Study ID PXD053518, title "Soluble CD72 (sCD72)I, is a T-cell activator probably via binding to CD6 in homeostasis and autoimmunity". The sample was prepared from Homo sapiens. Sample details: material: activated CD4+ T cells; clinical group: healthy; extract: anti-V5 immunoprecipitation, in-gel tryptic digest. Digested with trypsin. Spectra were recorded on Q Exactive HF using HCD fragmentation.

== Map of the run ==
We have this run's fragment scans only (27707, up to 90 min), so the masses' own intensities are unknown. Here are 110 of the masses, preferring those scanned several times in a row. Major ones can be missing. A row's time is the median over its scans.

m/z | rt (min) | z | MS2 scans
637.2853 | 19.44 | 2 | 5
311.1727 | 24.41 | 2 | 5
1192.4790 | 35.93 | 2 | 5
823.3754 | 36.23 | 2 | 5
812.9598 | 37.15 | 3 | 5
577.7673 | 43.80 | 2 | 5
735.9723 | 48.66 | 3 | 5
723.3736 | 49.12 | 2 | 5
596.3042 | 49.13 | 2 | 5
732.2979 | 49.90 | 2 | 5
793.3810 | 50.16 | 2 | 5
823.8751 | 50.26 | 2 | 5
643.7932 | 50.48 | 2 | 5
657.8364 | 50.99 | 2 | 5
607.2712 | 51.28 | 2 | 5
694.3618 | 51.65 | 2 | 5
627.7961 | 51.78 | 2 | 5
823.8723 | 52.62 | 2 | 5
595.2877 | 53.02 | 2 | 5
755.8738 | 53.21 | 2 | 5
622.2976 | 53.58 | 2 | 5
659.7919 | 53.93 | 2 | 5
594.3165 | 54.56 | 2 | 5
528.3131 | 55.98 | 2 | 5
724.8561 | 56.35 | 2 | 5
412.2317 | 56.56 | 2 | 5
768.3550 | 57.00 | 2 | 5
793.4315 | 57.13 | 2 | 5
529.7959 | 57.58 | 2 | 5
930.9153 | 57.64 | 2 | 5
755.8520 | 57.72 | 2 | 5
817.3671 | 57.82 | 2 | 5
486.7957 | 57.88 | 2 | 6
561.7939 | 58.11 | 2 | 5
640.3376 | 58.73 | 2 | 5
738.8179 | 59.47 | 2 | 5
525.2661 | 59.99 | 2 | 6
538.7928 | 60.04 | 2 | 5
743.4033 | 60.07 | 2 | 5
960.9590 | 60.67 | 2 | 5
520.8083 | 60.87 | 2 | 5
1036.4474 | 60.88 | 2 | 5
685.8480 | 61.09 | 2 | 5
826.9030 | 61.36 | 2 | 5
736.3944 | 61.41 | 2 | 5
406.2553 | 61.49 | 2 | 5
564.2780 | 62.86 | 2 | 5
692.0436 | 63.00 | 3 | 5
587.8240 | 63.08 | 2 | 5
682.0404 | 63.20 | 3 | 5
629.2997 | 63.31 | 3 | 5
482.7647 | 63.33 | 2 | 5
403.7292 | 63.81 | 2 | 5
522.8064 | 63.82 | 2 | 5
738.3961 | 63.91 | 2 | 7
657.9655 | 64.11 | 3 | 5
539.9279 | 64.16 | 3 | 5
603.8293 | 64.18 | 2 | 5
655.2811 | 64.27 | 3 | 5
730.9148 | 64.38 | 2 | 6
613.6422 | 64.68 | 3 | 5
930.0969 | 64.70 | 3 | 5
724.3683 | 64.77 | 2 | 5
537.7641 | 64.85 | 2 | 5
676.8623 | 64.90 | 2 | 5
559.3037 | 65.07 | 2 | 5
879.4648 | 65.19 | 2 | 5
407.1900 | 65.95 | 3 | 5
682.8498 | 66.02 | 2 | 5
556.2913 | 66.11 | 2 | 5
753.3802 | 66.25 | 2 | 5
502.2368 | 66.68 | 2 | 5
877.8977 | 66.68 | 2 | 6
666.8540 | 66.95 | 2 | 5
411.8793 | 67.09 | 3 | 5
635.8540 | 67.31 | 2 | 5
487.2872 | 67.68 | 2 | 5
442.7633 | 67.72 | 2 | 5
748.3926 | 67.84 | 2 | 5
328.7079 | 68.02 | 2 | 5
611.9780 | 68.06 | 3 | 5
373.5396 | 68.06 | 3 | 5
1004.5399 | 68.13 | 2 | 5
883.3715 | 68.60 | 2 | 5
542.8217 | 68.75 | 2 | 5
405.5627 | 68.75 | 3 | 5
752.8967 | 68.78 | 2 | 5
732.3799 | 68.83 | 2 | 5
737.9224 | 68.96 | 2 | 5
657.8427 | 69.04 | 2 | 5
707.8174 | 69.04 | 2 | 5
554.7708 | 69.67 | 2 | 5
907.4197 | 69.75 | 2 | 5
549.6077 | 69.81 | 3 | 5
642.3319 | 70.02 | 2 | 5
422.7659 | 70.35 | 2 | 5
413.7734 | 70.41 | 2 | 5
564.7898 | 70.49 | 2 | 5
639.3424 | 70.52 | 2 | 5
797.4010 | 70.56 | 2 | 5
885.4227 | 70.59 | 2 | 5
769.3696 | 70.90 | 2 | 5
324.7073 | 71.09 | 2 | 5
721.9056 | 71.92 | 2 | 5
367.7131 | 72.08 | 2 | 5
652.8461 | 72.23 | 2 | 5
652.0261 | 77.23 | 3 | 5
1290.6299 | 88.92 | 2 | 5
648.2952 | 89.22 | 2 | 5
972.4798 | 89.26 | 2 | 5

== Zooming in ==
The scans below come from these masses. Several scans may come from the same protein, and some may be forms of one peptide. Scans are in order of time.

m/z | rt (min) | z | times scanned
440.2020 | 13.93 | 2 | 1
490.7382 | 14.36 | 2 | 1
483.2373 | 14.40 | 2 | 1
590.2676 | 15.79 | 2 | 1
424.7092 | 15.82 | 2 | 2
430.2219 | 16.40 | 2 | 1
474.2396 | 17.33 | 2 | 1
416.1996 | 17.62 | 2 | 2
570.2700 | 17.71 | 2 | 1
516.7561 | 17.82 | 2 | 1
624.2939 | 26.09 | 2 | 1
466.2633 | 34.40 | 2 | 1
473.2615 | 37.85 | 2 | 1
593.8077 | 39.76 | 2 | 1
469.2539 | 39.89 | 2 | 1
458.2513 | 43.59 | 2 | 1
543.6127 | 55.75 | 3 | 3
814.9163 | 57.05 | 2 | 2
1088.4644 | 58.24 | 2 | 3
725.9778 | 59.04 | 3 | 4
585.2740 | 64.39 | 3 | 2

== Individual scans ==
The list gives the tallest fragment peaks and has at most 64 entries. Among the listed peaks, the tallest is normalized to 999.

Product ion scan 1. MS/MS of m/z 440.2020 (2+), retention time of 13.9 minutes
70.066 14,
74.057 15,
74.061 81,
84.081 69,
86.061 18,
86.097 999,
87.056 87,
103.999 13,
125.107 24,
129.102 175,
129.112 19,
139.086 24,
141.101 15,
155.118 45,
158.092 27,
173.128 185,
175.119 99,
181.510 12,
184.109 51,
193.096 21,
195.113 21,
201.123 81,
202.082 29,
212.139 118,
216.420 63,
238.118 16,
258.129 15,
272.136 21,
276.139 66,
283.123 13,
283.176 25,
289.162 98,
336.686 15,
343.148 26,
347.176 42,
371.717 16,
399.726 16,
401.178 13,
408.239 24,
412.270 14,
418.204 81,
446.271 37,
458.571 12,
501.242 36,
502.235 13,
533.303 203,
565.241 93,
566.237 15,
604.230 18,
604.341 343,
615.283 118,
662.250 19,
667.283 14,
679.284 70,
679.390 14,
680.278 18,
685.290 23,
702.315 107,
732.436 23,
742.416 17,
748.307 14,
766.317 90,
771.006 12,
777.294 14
Marked peaks: 175.12 is y1 +R; 289.16 is y2 +N; 418.20 is y3 +E; 565.24 is y4 +M(ox); 283.12 is y4++; 679.28 is y5 +N; 766.32 is y6 +S; 201.12 is b2 +LS; 158.09 is y1-NH3; 272.14 is y2-NH3; 401.18 is y3-NH3; 501.24 is y4-CH4SO; 615.28 is y5-CH4SO; 662.25 is y5-NH3; 702.32 is y6-CH4SO; 748.31 is y6-H2O; 173.13 is a2; 202.08 is int(SN); 86.10 is immonium L/I; 87.06 is immonium N; 129.11 is immonium R
Likeliest peptide: LSNM(ox)ENR (99%)

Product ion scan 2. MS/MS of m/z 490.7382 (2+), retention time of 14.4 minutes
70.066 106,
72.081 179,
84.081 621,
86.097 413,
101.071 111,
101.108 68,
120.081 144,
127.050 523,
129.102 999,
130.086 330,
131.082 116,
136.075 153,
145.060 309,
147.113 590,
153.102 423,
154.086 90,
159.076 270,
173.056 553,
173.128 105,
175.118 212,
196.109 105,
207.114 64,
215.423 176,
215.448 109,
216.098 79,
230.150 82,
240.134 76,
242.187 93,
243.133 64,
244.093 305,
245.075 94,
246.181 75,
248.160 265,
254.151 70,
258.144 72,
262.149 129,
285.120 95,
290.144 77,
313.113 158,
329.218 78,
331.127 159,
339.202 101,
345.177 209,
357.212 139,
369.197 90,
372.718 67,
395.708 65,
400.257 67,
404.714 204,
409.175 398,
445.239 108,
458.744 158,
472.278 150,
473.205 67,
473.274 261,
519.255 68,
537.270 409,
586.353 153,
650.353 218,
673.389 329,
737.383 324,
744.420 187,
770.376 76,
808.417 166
Marked peaks: 147.11 is y1 +K; 409.18 is y3 +M(ox)D; 537.27 is y4 +K; 650.35 is y5 +L; 737.38 is y6 +S; 369.20 is y6++; 808.42 is y7 +A; 404.71 is y7++; 173.06 is b2 +GD; 244.09 is b3 +A; 331.13 is b4 +S; 129.10 is y1-H2O; 130.09 is y1-NH3; 345.18 is y3-CH4SO; 473.27 is y4-CH4SO; 519.26 is y4-H2O; 586.35 is y5-CH4SO; 673.39 is y6-CH4SO; 744.42 is y7-CH4SO; 372.72 is y7-CH4SO++; 395.71 is y7-H2O++; 313.11 is b4-H2O; 145.06 is a2; 216.10 is a3; 329.22 is int(SLK); 400.26 is int(ASLK); 84.08 is immonium K-NH3; 86.10 is immonium L/I; 101.11 is immonium K
Likeliest peptide: GDASLKM(ox)DK (99%)

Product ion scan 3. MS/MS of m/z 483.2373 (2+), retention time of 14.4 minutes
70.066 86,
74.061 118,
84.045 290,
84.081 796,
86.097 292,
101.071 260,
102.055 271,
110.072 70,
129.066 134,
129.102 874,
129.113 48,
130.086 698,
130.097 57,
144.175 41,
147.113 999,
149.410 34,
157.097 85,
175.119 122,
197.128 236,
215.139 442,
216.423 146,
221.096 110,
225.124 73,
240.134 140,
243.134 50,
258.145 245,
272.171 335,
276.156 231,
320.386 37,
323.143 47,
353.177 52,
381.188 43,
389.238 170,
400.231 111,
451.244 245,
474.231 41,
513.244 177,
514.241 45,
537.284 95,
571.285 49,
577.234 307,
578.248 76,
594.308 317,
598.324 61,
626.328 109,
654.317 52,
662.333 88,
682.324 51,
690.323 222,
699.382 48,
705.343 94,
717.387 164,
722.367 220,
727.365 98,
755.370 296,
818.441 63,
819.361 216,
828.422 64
Marked peaks: 147.11 is y1 +K; 276.16 is y2 +E; 389.24 is y3 +I; 717.39 is y6 +GRD; 818.44 is y7 +T; 577.23 is b5; 690.32 is b6 +I; 819.36 is b7 +E; 129.10 is y1-H2O; 130.09 is y1-NH3; 258.15 is y2-H2O; 699.38 is y6-H2O; 513.24 is b5-CH4SO; 626.33 is b6-CH4SO; 755.37 is b7-CH4SO; 221.10 is a2; 474.23 is precursor-H2O++; 74.06 is immonium T; 84.05 is immonium E-H2O; 84.08 is immonium K-NH3; 86.10 is immonium L/I; 102.06 is immonium E; 129.11 is immonium R
Likeliest peptide: M(ox)TGRDIEK (98%)

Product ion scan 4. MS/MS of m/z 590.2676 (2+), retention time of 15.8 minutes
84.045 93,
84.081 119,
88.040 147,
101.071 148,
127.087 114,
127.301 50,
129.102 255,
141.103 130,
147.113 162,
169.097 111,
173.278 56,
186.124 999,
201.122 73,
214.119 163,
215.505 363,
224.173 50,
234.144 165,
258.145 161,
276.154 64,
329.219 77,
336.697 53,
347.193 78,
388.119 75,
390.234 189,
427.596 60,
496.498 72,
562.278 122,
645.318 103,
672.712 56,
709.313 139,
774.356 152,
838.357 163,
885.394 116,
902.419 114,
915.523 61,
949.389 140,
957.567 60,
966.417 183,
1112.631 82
Marked peaks: 147.11 is y1 +K; 276.15 is y2 +E; 347.19 is y3 +A; 562.28 is y5 +SQ; 709.31 is y6 +M(ox); 838.36 is y7 +E; 966.42 is y8 +Q; 214.12 is b2 +NV; 129.10 is y1-H2O; 258.15 is y2-H2O; 645.32 is y6-CH4SO; 774.36 is y7-CH4SO; 902.42 is y8-CH4SO; 949.39 is y8-NH3; 186.12 is a2; 84.05 is immonium E-H2O; 84.08 is immonium K-NH3; 101.07 is immonium Q
Likeliest peptide: NVQEM(ox)SQAEK (99%)

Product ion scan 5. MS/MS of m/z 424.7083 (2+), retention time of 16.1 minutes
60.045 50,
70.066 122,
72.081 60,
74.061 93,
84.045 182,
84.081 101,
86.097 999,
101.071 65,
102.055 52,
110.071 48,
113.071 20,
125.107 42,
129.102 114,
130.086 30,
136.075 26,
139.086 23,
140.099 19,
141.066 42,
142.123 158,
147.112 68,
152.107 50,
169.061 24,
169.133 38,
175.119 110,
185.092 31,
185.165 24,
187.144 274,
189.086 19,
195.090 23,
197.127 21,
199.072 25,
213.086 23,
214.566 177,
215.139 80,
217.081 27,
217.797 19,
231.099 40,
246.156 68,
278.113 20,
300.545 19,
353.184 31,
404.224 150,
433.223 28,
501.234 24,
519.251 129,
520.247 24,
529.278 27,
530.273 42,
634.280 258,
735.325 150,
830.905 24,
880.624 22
Marked peaks: 175.12 is y1 +R; 404.22 is y3 +TQ; 519.25 is y4 +D; 634.28 is y5 +D; 735.33 is y6 +T; 215.14 is b2 +LT; 197.13 is b2-H2O; 187.14 is a2; 189.09 is int(TD-CO); 199.07 is int(TD-H2O); 217.08 is int(TD); 74.06 is immonium T; 84.05 is immonium Q-NH3; 86.10 is immonium L/I; 101.07 is immonium Q
Likeliest peptide: LTDDTQR (98%)

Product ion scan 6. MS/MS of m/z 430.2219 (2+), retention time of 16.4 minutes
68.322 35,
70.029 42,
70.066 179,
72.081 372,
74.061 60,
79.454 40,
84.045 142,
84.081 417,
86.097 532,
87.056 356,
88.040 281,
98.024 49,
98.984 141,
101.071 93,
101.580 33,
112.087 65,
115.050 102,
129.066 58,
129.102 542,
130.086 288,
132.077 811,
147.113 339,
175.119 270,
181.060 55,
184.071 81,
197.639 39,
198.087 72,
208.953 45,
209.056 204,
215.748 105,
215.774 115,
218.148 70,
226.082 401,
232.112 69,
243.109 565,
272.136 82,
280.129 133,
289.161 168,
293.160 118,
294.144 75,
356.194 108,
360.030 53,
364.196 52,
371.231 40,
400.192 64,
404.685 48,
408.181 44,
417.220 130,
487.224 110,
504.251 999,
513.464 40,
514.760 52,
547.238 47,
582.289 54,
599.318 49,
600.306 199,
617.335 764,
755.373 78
Marked peaks: 175.12 is y1 +R; 289.16 is y2 +N; 417.22 is y3 +Q; 504.25 is y4 +S; 617.34 is y5 +L; 243.11 is b2 +NQ; 356.19 is b3 +L; 272.14 is y2-NH3; 400.19 is y3-NH3; 487.22 is y4-NH3; 600.31 is y5-NH3; 364.20 is y6-H2O++; 226.08 is b2-NH3; 87.06 is a1; 84.05 is immonium Q-NH3; 86.10 is immonium L/I; 101.07 is immonium Q; 112.09 is immonium R-NH3
Likeliest peptide: NQLSQNR (98%)

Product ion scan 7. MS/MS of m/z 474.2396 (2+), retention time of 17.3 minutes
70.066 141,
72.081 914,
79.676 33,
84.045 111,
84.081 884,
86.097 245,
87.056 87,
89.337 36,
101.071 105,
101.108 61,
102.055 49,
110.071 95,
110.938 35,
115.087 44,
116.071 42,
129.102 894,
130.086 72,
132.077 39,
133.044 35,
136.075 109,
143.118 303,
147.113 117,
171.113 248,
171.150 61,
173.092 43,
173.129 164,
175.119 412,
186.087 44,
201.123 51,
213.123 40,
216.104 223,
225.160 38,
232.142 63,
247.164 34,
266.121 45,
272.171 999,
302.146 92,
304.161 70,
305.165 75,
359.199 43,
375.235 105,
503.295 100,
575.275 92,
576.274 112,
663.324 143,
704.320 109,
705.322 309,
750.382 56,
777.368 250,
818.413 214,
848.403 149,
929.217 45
Marked peaks: 175.12 is y1 +R; 375.24 is y3 +TV; 503.30 is y4 +Q; 663.32 is y5 +C(cam); 777.37 is y6 +N; 848.40 is y7 +A; 171.11 is b2 +VA; 143.12 is a2; 72.08 is immonium V; 84.05 is immonium Q-NH3; 87.06 is immonium N; 101.07 is immonium Q; 133.04 is immonium C(cam)
Likeliest peptide: VANC(cam)QTVR (99%)

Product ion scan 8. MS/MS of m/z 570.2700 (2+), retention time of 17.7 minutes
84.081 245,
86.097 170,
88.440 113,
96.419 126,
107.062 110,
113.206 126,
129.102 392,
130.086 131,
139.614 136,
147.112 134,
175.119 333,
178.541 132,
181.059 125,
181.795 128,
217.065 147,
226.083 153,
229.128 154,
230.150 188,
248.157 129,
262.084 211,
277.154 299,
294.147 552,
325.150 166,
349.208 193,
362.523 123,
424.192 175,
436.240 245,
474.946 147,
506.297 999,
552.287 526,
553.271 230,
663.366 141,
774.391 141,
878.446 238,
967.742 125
Marked peaks: 147.11 is y1 +K; 248.16 is y2 +T; 349.21 is y3 +T; 436.24 is y4 +S; 663.37 is y6 +NL; 878.45 is y8 +SQ; 262.08 is b2 +M(ox)N; 129.10 is y1-H2O; 130.09 is y1-NH3; 230.15 is y2-H2O; 774.39 is y7-NH3; 84.08 is immonium K-NH3; 86.10 is immonium L/I
Likeliest peptide: M(ox)NSQNLSTTK (99%)

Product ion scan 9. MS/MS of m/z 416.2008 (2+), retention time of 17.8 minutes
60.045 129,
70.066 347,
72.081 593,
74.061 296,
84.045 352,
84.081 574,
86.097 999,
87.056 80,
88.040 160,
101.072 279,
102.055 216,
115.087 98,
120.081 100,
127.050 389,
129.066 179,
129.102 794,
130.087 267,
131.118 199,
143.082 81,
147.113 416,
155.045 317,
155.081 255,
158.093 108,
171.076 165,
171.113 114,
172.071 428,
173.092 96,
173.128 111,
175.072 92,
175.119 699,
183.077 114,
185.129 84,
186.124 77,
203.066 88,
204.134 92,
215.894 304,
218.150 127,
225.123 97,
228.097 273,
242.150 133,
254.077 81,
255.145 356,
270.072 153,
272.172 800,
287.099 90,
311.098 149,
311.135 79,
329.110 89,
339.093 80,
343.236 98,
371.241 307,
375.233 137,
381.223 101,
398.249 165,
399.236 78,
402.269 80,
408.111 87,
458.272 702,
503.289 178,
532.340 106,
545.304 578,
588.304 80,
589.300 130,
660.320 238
Marked peaks: 175.12 is y1 +R; 272.17 is y2 +P; 371.24 is y3 +V; 458.27 is y4 +S; 545.30 is y5 +S; 172.07 is b2 +GN; 287.10 is b3 +D; 158.09 is y1-NH3; 255.15 is y2-NH3; 155.05 is b2-NH3; 270.07 is b3-NH3; 60.05 is immonium S; 70.07 is immonium P; 72.08 is immonium V; 87.06 is immonium N; 88.04 is immonium D
Likeliest peptide: GNDSSVPR (99%)

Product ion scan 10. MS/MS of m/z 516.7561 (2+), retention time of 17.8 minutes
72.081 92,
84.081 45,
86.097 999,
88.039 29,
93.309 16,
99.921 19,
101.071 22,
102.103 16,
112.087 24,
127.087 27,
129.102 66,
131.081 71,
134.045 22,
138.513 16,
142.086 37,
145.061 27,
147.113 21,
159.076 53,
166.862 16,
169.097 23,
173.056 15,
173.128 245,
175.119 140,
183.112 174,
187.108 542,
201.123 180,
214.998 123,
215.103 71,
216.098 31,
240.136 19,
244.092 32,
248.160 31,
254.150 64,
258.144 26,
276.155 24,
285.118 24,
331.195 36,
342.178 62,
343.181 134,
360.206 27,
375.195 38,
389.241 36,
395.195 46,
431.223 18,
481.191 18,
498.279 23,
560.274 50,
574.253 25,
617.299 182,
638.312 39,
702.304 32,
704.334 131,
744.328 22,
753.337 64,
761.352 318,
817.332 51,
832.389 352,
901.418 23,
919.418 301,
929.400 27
Marked peaks: 175.12 is y1 +R; 375.20 is y3 +AE; 560.27 is y5 +GQ; 617.30 is y6 +G; 704.33 is y7 +S; 761.35 is y8 +G; 832.39 is y9 +A; 919.42 is y10 +S; 201.12 is b2 +IS; 744.33 is y8-NH3; 901.42 is y10-H2O; 183.11 is b2-H2O; 254.15 is b3-H2O; 173.13 is a2; 131.08 is int(SA-CO); 145.06 is int(GS); 159.08 is int(SA); 216.10 is int(SAG); 86.10 is immonium L/I; 101.07 is immonium Q; 112.09 is immonium R-NH3
Likeliest peptide: ISAGSGGQAER (99%)

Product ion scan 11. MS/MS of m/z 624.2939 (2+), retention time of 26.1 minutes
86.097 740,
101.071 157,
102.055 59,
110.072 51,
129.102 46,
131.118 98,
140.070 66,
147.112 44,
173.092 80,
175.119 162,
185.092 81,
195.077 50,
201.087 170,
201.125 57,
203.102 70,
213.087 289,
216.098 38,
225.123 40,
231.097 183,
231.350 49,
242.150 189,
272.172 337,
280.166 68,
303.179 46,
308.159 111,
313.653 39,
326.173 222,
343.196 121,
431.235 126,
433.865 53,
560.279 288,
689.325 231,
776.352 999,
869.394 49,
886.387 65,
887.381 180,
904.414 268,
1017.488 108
Marked peaks: 175.12 is y1 +R; 303.18 is y2 +Q; 431.24 is y3 +Q; 560.28 is y4 +E; 689.33 is y5 +E; 776.35 is y6 +S; 904.41 is y7 +Q; 1017.49 is y8 +L; 231.10 is b2 +ET; 886.39 is y7-H2O; 887.38 is y7-NH3; 213.09 is b2-H2O; 326.17 is b3-H2O; 102.06 is a1; 203.10 is a2; 216.10 is int(QS); 242.15 is int(LQ); 343.20 is int(TLQ); 86.10 is immonium L/I; 101.07 is immonium Q
Likeliest peptide: ETLQSEEQQR (99%)

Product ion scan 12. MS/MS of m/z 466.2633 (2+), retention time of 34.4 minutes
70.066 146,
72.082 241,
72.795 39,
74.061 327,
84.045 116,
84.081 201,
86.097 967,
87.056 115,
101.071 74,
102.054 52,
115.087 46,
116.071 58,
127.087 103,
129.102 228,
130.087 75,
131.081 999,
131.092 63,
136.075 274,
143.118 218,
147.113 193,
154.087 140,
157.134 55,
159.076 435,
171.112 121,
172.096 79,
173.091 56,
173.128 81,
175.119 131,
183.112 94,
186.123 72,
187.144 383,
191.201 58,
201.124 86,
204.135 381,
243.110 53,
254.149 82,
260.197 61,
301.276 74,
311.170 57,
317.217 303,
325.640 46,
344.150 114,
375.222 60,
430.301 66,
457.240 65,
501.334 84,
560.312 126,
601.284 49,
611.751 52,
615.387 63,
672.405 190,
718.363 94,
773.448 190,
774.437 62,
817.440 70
Marked peaks: 147.11 is y1 +K; 204.14 is y2 +G; 317.22 is y3 +L; 430.30 is y4 +I; 501.33 is y5 +A; 615.39 is y6 +N; 672.41 is y7 +G; 773.45 is y8 +T; 159.08 is b2 +SA; 129.10 is y1-H2O; 130.09 is y1-NH3; 186.12 is y2-H2O; 131.08 is a2; 143.12 is int(LG-CO); 171.11 is int(LG); 173.09 is int(AT); 243.11 is int(GNA); 74.06 is immonium T; 84.08 is immonium K-NH3; 86.10 is immonium L/I; 87.06 is immonium N
Likeliest peptide: SATGNAILGK (99%)

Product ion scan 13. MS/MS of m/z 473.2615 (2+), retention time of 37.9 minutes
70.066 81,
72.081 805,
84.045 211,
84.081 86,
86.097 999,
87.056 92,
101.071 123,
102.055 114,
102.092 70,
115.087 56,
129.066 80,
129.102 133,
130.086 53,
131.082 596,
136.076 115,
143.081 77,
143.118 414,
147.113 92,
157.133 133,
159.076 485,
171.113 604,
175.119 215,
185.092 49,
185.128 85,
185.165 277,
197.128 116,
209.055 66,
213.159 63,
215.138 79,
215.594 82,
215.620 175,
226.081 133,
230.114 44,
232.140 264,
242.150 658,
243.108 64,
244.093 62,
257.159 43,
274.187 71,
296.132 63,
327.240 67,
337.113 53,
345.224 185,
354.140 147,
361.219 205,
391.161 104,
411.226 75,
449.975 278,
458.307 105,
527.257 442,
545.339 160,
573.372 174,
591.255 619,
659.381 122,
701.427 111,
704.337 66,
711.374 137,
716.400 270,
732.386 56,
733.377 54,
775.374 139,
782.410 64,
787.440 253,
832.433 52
Marked peaks: 175.12 is y1 +R; 232.14 is y2 +G; 345.22 is y3 +L; 458.31 is y4 +I; 545.34 is y5 +S; 659.38 is y6 +N; 716.40 is y7 +G; 787.44 is y8 +A; 159.08 is b2 +SA; 230.11 is b3 +A; 131.08 is a2; 243.11 is int(AGN); 86.10 is immonium L/I; 87.06 is immonium N
Likeliest peptide: SAAGNSILGR (90%)

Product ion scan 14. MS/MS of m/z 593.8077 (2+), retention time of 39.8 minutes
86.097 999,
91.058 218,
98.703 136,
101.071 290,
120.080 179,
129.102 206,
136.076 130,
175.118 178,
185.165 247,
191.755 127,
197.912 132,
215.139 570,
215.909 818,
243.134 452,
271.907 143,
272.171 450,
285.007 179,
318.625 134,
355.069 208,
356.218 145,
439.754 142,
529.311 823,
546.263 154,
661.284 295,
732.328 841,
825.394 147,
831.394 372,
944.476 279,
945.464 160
Marked peaks: 175.12 is y1 +R; 546.26 is y4 +EQN; 661.28 is y5 +D; 732.33 is y6 +A; 831.39 is y7 +V; 944.48 is y8 +L; 243.13 is b2 +EI; 356.22 is b3 +L; 215.14 is a2; 86.10 is immonium L/I; 101.07 is immonium Q
Likeliest peptide: EILVADEQNR (99%)

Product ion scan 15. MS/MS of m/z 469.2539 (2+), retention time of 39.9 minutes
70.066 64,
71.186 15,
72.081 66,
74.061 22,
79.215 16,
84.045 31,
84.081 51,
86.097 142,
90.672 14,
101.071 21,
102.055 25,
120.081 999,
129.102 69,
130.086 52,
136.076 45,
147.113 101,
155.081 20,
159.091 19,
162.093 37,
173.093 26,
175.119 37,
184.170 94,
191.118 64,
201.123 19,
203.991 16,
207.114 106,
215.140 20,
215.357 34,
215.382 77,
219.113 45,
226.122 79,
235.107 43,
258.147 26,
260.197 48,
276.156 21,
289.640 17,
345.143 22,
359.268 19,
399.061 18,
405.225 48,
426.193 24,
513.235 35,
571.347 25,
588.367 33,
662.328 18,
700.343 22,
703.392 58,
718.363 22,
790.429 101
Marked peaks: 147.11 is y1 +K; 260.20 is y2 +I; 359.27 is y3 +V; 588.37 is y5 +QT; 703.39 is y6 +D; 790.43 is y7 +S; 235.11 is b2 +FS; 129.10 is y1-H2O; 130.09 is y1-NH3; 571.35 is y5-NH3; 207.11 is a2; 201.12 is int(TV); 72.08 is immonium V; 74.06 is immonium T; 84.05 is immonium Q-NH3; 84.08 is immonium K-NH3; 86.10 is immonium L/I; 101.07 is immonium Q; 120.08 is immonium F
Likeliest peptide: FSDQTVIK (99%)

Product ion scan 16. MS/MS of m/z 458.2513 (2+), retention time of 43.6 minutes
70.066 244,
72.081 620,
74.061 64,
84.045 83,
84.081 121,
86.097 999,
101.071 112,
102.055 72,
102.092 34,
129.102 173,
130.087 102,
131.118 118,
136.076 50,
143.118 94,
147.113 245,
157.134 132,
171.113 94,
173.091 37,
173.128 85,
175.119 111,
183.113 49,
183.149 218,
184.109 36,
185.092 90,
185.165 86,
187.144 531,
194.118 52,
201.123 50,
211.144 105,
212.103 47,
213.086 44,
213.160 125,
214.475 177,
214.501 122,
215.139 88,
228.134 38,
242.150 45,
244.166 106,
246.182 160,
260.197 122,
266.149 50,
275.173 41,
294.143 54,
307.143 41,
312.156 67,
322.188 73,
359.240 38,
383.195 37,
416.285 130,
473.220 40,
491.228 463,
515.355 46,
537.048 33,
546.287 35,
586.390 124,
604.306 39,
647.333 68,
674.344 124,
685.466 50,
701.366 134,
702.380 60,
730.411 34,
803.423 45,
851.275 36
Marked peaks: 147.11 is y1 +K; 307.14 is y2 +C(cam); 491.23 is y4 +PS; 604.31 is y5 +L; 701.37 is y6 +P; 215.14 is b2 +TI; 129.10 is y1-H2O; 130.09 is y1-NH3; 473.22 is y4-H2O; 294.14 is y5-NH3++; 74.06 is a1; 187.14 is a2; 70.07 is immonium P; 84.08 is immonium K-NH3; 86.10 is immonium L/I
Likeliest peptide: TIPLPSC(cam)K (99%)

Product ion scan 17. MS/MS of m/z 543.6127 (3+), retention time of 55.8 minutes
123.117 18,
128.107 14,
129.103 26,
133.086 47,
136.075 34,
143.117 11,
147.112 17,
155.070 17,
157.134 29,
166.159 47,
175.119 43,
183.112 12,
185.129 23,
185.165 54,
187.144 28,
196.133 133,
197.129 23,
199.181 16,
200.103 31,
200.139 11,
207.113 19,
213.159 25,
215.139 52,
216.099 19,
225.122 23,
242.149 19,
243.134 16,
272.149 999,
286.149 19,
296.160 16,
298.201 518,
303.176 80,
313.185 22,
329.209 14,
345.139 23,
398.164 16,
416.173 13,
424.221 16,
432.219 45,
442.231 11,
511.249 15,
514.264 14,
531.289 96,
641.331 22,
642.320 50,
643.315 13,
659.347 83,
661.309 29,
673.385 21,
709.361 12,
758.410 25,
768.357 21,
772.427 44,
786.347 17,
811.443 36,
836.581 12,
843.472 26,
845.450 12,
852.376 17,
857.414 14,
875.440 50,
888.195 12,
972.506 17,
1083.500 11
Marked peaks: 175.12 is y1 +R; 303.18 is y2 +Q; 432.22 is y3 +E; 531.29 is y4 +V; 659.35 is y5 +Q; 772.43 is y6 +L; 843.47 is y7 +A; 972.51 is y8 +E; 243.13 is b2 +EL; 442.23 is b4 +AQ; 786.35 is b7 +SQE; 857.41 is b8 +A; 286.15 is y2-NH3; 514.26 is y4-NH3; 641.33 is y5-H2O; 642.32 is y5-NH3; 225.12 is b2-H2O; 296.16 is b3-H2O; 424.22 is b4-H2O; 511.25 is b5-H2O; 768.36 is b7-H2O; 215.14 is a2; 313.19 is int(LAQ); 345.14 is int(SQE)
Likeliest peptide: ELAQSQEALQVEQR (99%)

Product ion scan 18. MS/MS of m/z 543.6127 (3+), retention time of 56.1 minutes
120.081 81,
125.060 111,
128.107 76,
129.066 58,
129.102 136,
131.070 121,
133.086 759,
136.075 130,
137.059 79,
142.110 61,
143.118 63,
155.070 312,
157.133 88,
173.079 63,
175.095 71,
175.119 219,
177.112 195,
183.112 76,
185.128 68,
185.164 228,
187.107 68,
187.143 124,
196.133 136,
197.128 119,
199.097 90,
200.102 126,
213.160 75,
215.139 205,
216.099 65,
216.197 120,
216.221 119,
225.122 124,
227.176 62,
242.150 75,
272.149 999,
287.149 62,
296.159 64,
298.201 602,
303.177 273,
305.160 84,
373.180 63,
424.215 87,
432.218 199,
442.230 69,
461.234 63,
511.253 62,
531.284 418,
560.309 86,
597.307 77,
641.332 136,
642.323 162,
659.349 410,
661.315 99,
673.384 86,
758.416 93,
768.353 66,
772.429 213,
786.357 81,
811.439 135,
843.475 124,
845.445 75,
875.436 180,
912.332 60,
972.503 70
The same precursor as scan 17 and at about the same time. Shared peaks include that scan's y1, y2, y3, y4, y5, y6, y7 and y8.
Marked peaks: 175.12 is y1 +R; 303.18 is y2 +Q; 432.22 is y3 +E; 531.28 is y4 +V; 659.35 is y5 +Q; 772.43 is y6 +L; 843.48 is y7 +A; 972.50 is y8 +E; 442.23 is b4; 786.36 is b7 +SQE; 641.33 is y5-H2O; 642.32 is y5-NH3; 225.12 is b2-H2O; 296.16 is b3-H2O; 424.22 is b4-H2O; 511.25 is b5-H2O; 768.35 is b7-H2O; 215.14 is a2
Likeliest peptide: ELAQSQEALQVEQR (99%)

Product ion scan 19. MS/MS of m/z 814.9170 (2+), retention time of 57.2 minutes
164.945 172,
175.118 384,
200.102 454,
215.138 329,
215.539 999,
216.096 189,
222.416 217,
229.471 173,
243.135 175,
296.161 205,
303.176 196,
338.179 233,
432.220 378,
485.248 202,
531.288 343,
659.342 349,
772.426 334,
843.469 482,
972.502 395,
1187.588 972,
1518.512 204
Same neutral mass as scan 17, in a different charge state. Recurring here: that scan's y1, y2, y3, y4, y5, y6, y7 and y8.
Marked peaks: 175.12 is y1 +R; 303.18 is y2 +Q; 432.22 is y3 +E; 531.29 is y4 +V; 659.34 is y5 +Q; 772.43 is y6 +L; 843.47 is y7 +A; 972.50 is y8 +E; 1187.59 is y10 +SQ; 243.14 is b2 +EL; 296.16 is b3-H2O; 215.14 is a2; 200.10 is int(AQ); 216.10 is int(QS)
Likeliest peptide: ELAQSQEALQVEQR (99%)

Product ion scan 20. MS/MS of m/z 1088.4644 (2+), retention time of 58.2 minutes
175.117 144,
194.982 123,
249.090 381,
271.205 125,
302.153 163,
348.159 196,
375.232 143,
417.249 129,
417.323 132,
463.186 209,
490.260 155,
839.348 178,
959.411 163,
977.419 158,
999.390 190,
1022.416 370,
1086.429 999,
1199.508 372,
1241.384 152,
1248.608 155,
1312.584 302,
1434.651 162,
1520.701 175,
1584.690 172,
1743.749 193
Marked peaks: 175.12 is y1 +R; 375.23 is y3 +TV; 490.26 is y4 +D; 839.35 is y7 +SM(ox)D; 999.39 is y8 +C(cam); 1086.43 is y9 +S; 1199.51 is y10 +I; 1312.58 is y11 +L; 1584.69 is y14 +SGQ; 249.09 is b2 +M(ox)T; 348.16 is b3 +V; 463.19 is b4 +D; 977.42 is b9; 1022.42 is y9-CH4SO; 1520.70 is y14-CH4SO; 959.41 is b9-H2O
Likeliest peptide: M(ox)TVDESGQLISC(cam)SM(ox)DDTVR (99%)

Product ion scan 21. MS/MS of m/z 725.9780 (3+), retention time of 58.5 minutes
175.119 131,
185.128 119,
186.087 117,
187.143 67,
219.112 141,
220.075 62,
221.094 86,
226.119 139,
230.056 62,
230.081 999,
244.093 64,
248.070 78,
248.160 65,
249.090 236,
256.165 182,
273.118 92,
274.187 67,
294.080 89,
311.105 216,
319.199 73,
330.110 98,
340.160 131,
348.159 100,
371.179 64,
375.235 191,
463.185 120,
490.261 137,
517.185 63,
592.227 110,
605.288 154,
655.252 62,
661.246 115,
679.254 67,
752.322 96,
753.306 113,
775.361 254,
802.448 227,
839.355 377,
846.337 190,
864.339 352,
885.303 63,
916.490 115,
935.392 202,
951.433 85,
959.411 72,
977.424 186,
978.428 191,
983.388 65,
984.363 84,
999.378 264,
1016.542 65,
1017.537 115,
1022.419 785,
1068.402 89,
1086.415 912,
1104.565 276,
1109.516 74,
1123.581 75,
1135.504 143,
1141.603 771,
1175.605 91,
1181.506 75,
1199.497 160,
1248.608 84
Same neutral mass as scan 20, at another charge and at about the same time. Recurring here: scan 20's b9, y1, y3, y4, y7, y8, y9 and y10.
Marked peaks: 175.12 is y1 +R; 274.19 is y2 +V; 375.24 is y3 +T; 490.26 is y4 +D; 605.29 is y5 +D; 752.32 is y6 +M(ox); 839.36 is y7 +S; 999.38 is y8 +C(cam); 1086.42 is y9 +S; 1199.50 is y10 +I; 249.09 is b2 +M(ox)T; 348.16 is b3 +V; 463.19 is b4 +D; 592.23 is b5 +E; 679.25 is b6 +S; 864.34 is b8 +GQ; 977.42 is b9 +L; 775.36 is y7-CH4SO; 935.39 is y8-CH4SO; 1022.42 is y9-CH4SO; 1068.40 is y9-H2O; 1135.50 is y10-CH4SO; 661.25 is b6-H2O; 959.41 is b9-H2O; 221.09 is a2; 273.12 is int(SGQ); 978.43 is b9 isotope
Likeliest peptide: M(ox)TVDESGQLISC(cam)SM(ox)DDTVR (99%)

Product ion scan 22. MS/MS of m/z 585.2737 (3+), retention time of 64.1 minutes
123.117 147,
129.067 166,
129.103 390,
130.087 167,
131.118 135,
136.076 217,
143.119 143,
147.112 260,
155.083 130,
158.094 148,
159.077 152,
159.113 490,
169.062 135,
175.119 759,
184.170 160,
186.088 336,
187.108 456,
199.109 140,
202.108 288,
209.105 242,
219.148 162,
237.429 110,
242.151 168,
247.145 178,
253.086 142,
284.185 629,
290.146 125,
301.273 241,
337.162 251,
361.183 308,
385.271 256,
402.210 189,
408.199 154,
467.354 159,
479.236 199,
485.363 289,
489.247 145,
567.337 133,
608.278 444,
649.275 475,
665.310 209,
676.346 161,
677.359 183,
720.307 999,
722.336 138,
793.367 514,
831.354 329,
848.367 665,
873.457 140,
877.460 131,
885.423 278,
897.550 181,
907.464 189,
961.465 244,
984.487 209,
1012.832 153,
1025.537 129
Marked peaks: 175.12 is y1 +R; 290.15 is y2 +D; 361.18 is y3 +A; 489.25 is y4 +Q; 649.28 is y5 +C(cam); 720.31 is y6 +A; 848.37 is y7 +Q; 961.47 is y8 +L; 209.11 is b2 +AH; 337.16 is b3 +Q; 408.20 is b4 +A; 479.24 is b5 +A; 608.28 is b6 +E; 793.37 is b8 +GQ; 158.09 is y1-NH3; 186.09 is int(GQ); 242.15 is int(QL)
Likeliest peptide: AHQAAEGQLQAC(cam)QADR (99%)

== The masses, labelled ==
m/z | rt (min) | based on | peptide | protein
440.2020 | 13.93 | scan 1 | LSNM(ox)ENR | CD72
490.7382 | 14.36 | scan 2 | GDASLKM(ox)DK | CD47
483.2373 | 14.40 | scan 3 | M(ox)TGRDIEK | ANXA11
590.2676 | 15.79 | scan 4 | NVQEM(ox)SQAEK | GIMAP8
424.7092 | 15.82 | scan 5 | LTDDTQR | CD72
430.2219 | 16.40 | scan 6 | NQLSQNR | MTA2
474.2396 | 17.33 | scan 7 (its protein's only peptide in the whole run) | VANC(cam)QTVR | TRRAP (rests on one peptide)
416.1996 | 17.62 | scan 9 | GNDSSVPR | SCFD1
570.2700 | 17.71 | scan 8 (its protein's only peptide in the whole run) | M(ox)NSQNLSTTK | WDR89 (rests on one peptide)
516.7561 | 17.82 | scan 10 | ISAGSGGQAER | APOL3
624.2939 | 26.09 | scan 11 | ETLQSEEQQR | CD72
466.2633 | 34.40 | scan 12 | SATGNAILGK | GIMAP8
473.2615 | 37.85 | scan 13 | SAAGNSILGR | GIMAP8
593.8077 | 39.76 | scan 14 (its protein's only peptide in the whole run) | EILVADEQNR | TRIM56 (rests on one peptide)
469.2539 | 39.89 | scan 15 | FSDQTVIK | GIMAP8
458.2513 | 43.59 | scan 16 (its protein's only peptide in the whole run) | TIPLPSC(cam)K | FGD3 (rests on one peptide)
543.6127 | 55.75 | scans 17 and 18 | ELAQSQEALQVEQR | CD72
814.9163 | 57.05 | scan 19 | ELAQSQEALQVEQR | CD72
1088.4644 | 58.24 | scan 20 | M(ox)TVDESGQLISC(cam)SM(ox)DDTVR | WDR1
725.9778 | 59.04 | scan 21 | M(ox)TVDESGQLISC(cam)SM(ox)DDTVR | WDR1
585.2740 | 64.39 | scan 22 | AHQAAEGQLQAC(cam)QADR | CD72

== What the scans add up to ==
- Scans 1, 5, 11, 17, 18, 19 and 22: 5 peptides of B-cell differentiation antigen CD72 (CD72, P21854). These scans cover residues 163-192, 197-206, 213-219 and 309-315 of its 359 residues.
- Scans 4, 12, 13 and 15: 4 peptides of GTPase IMAP family member 8 (GIMAP8, Q8ND71). These scans cover residues 24-33, 40-47, 261-270 and 646-655 of its 665 residues.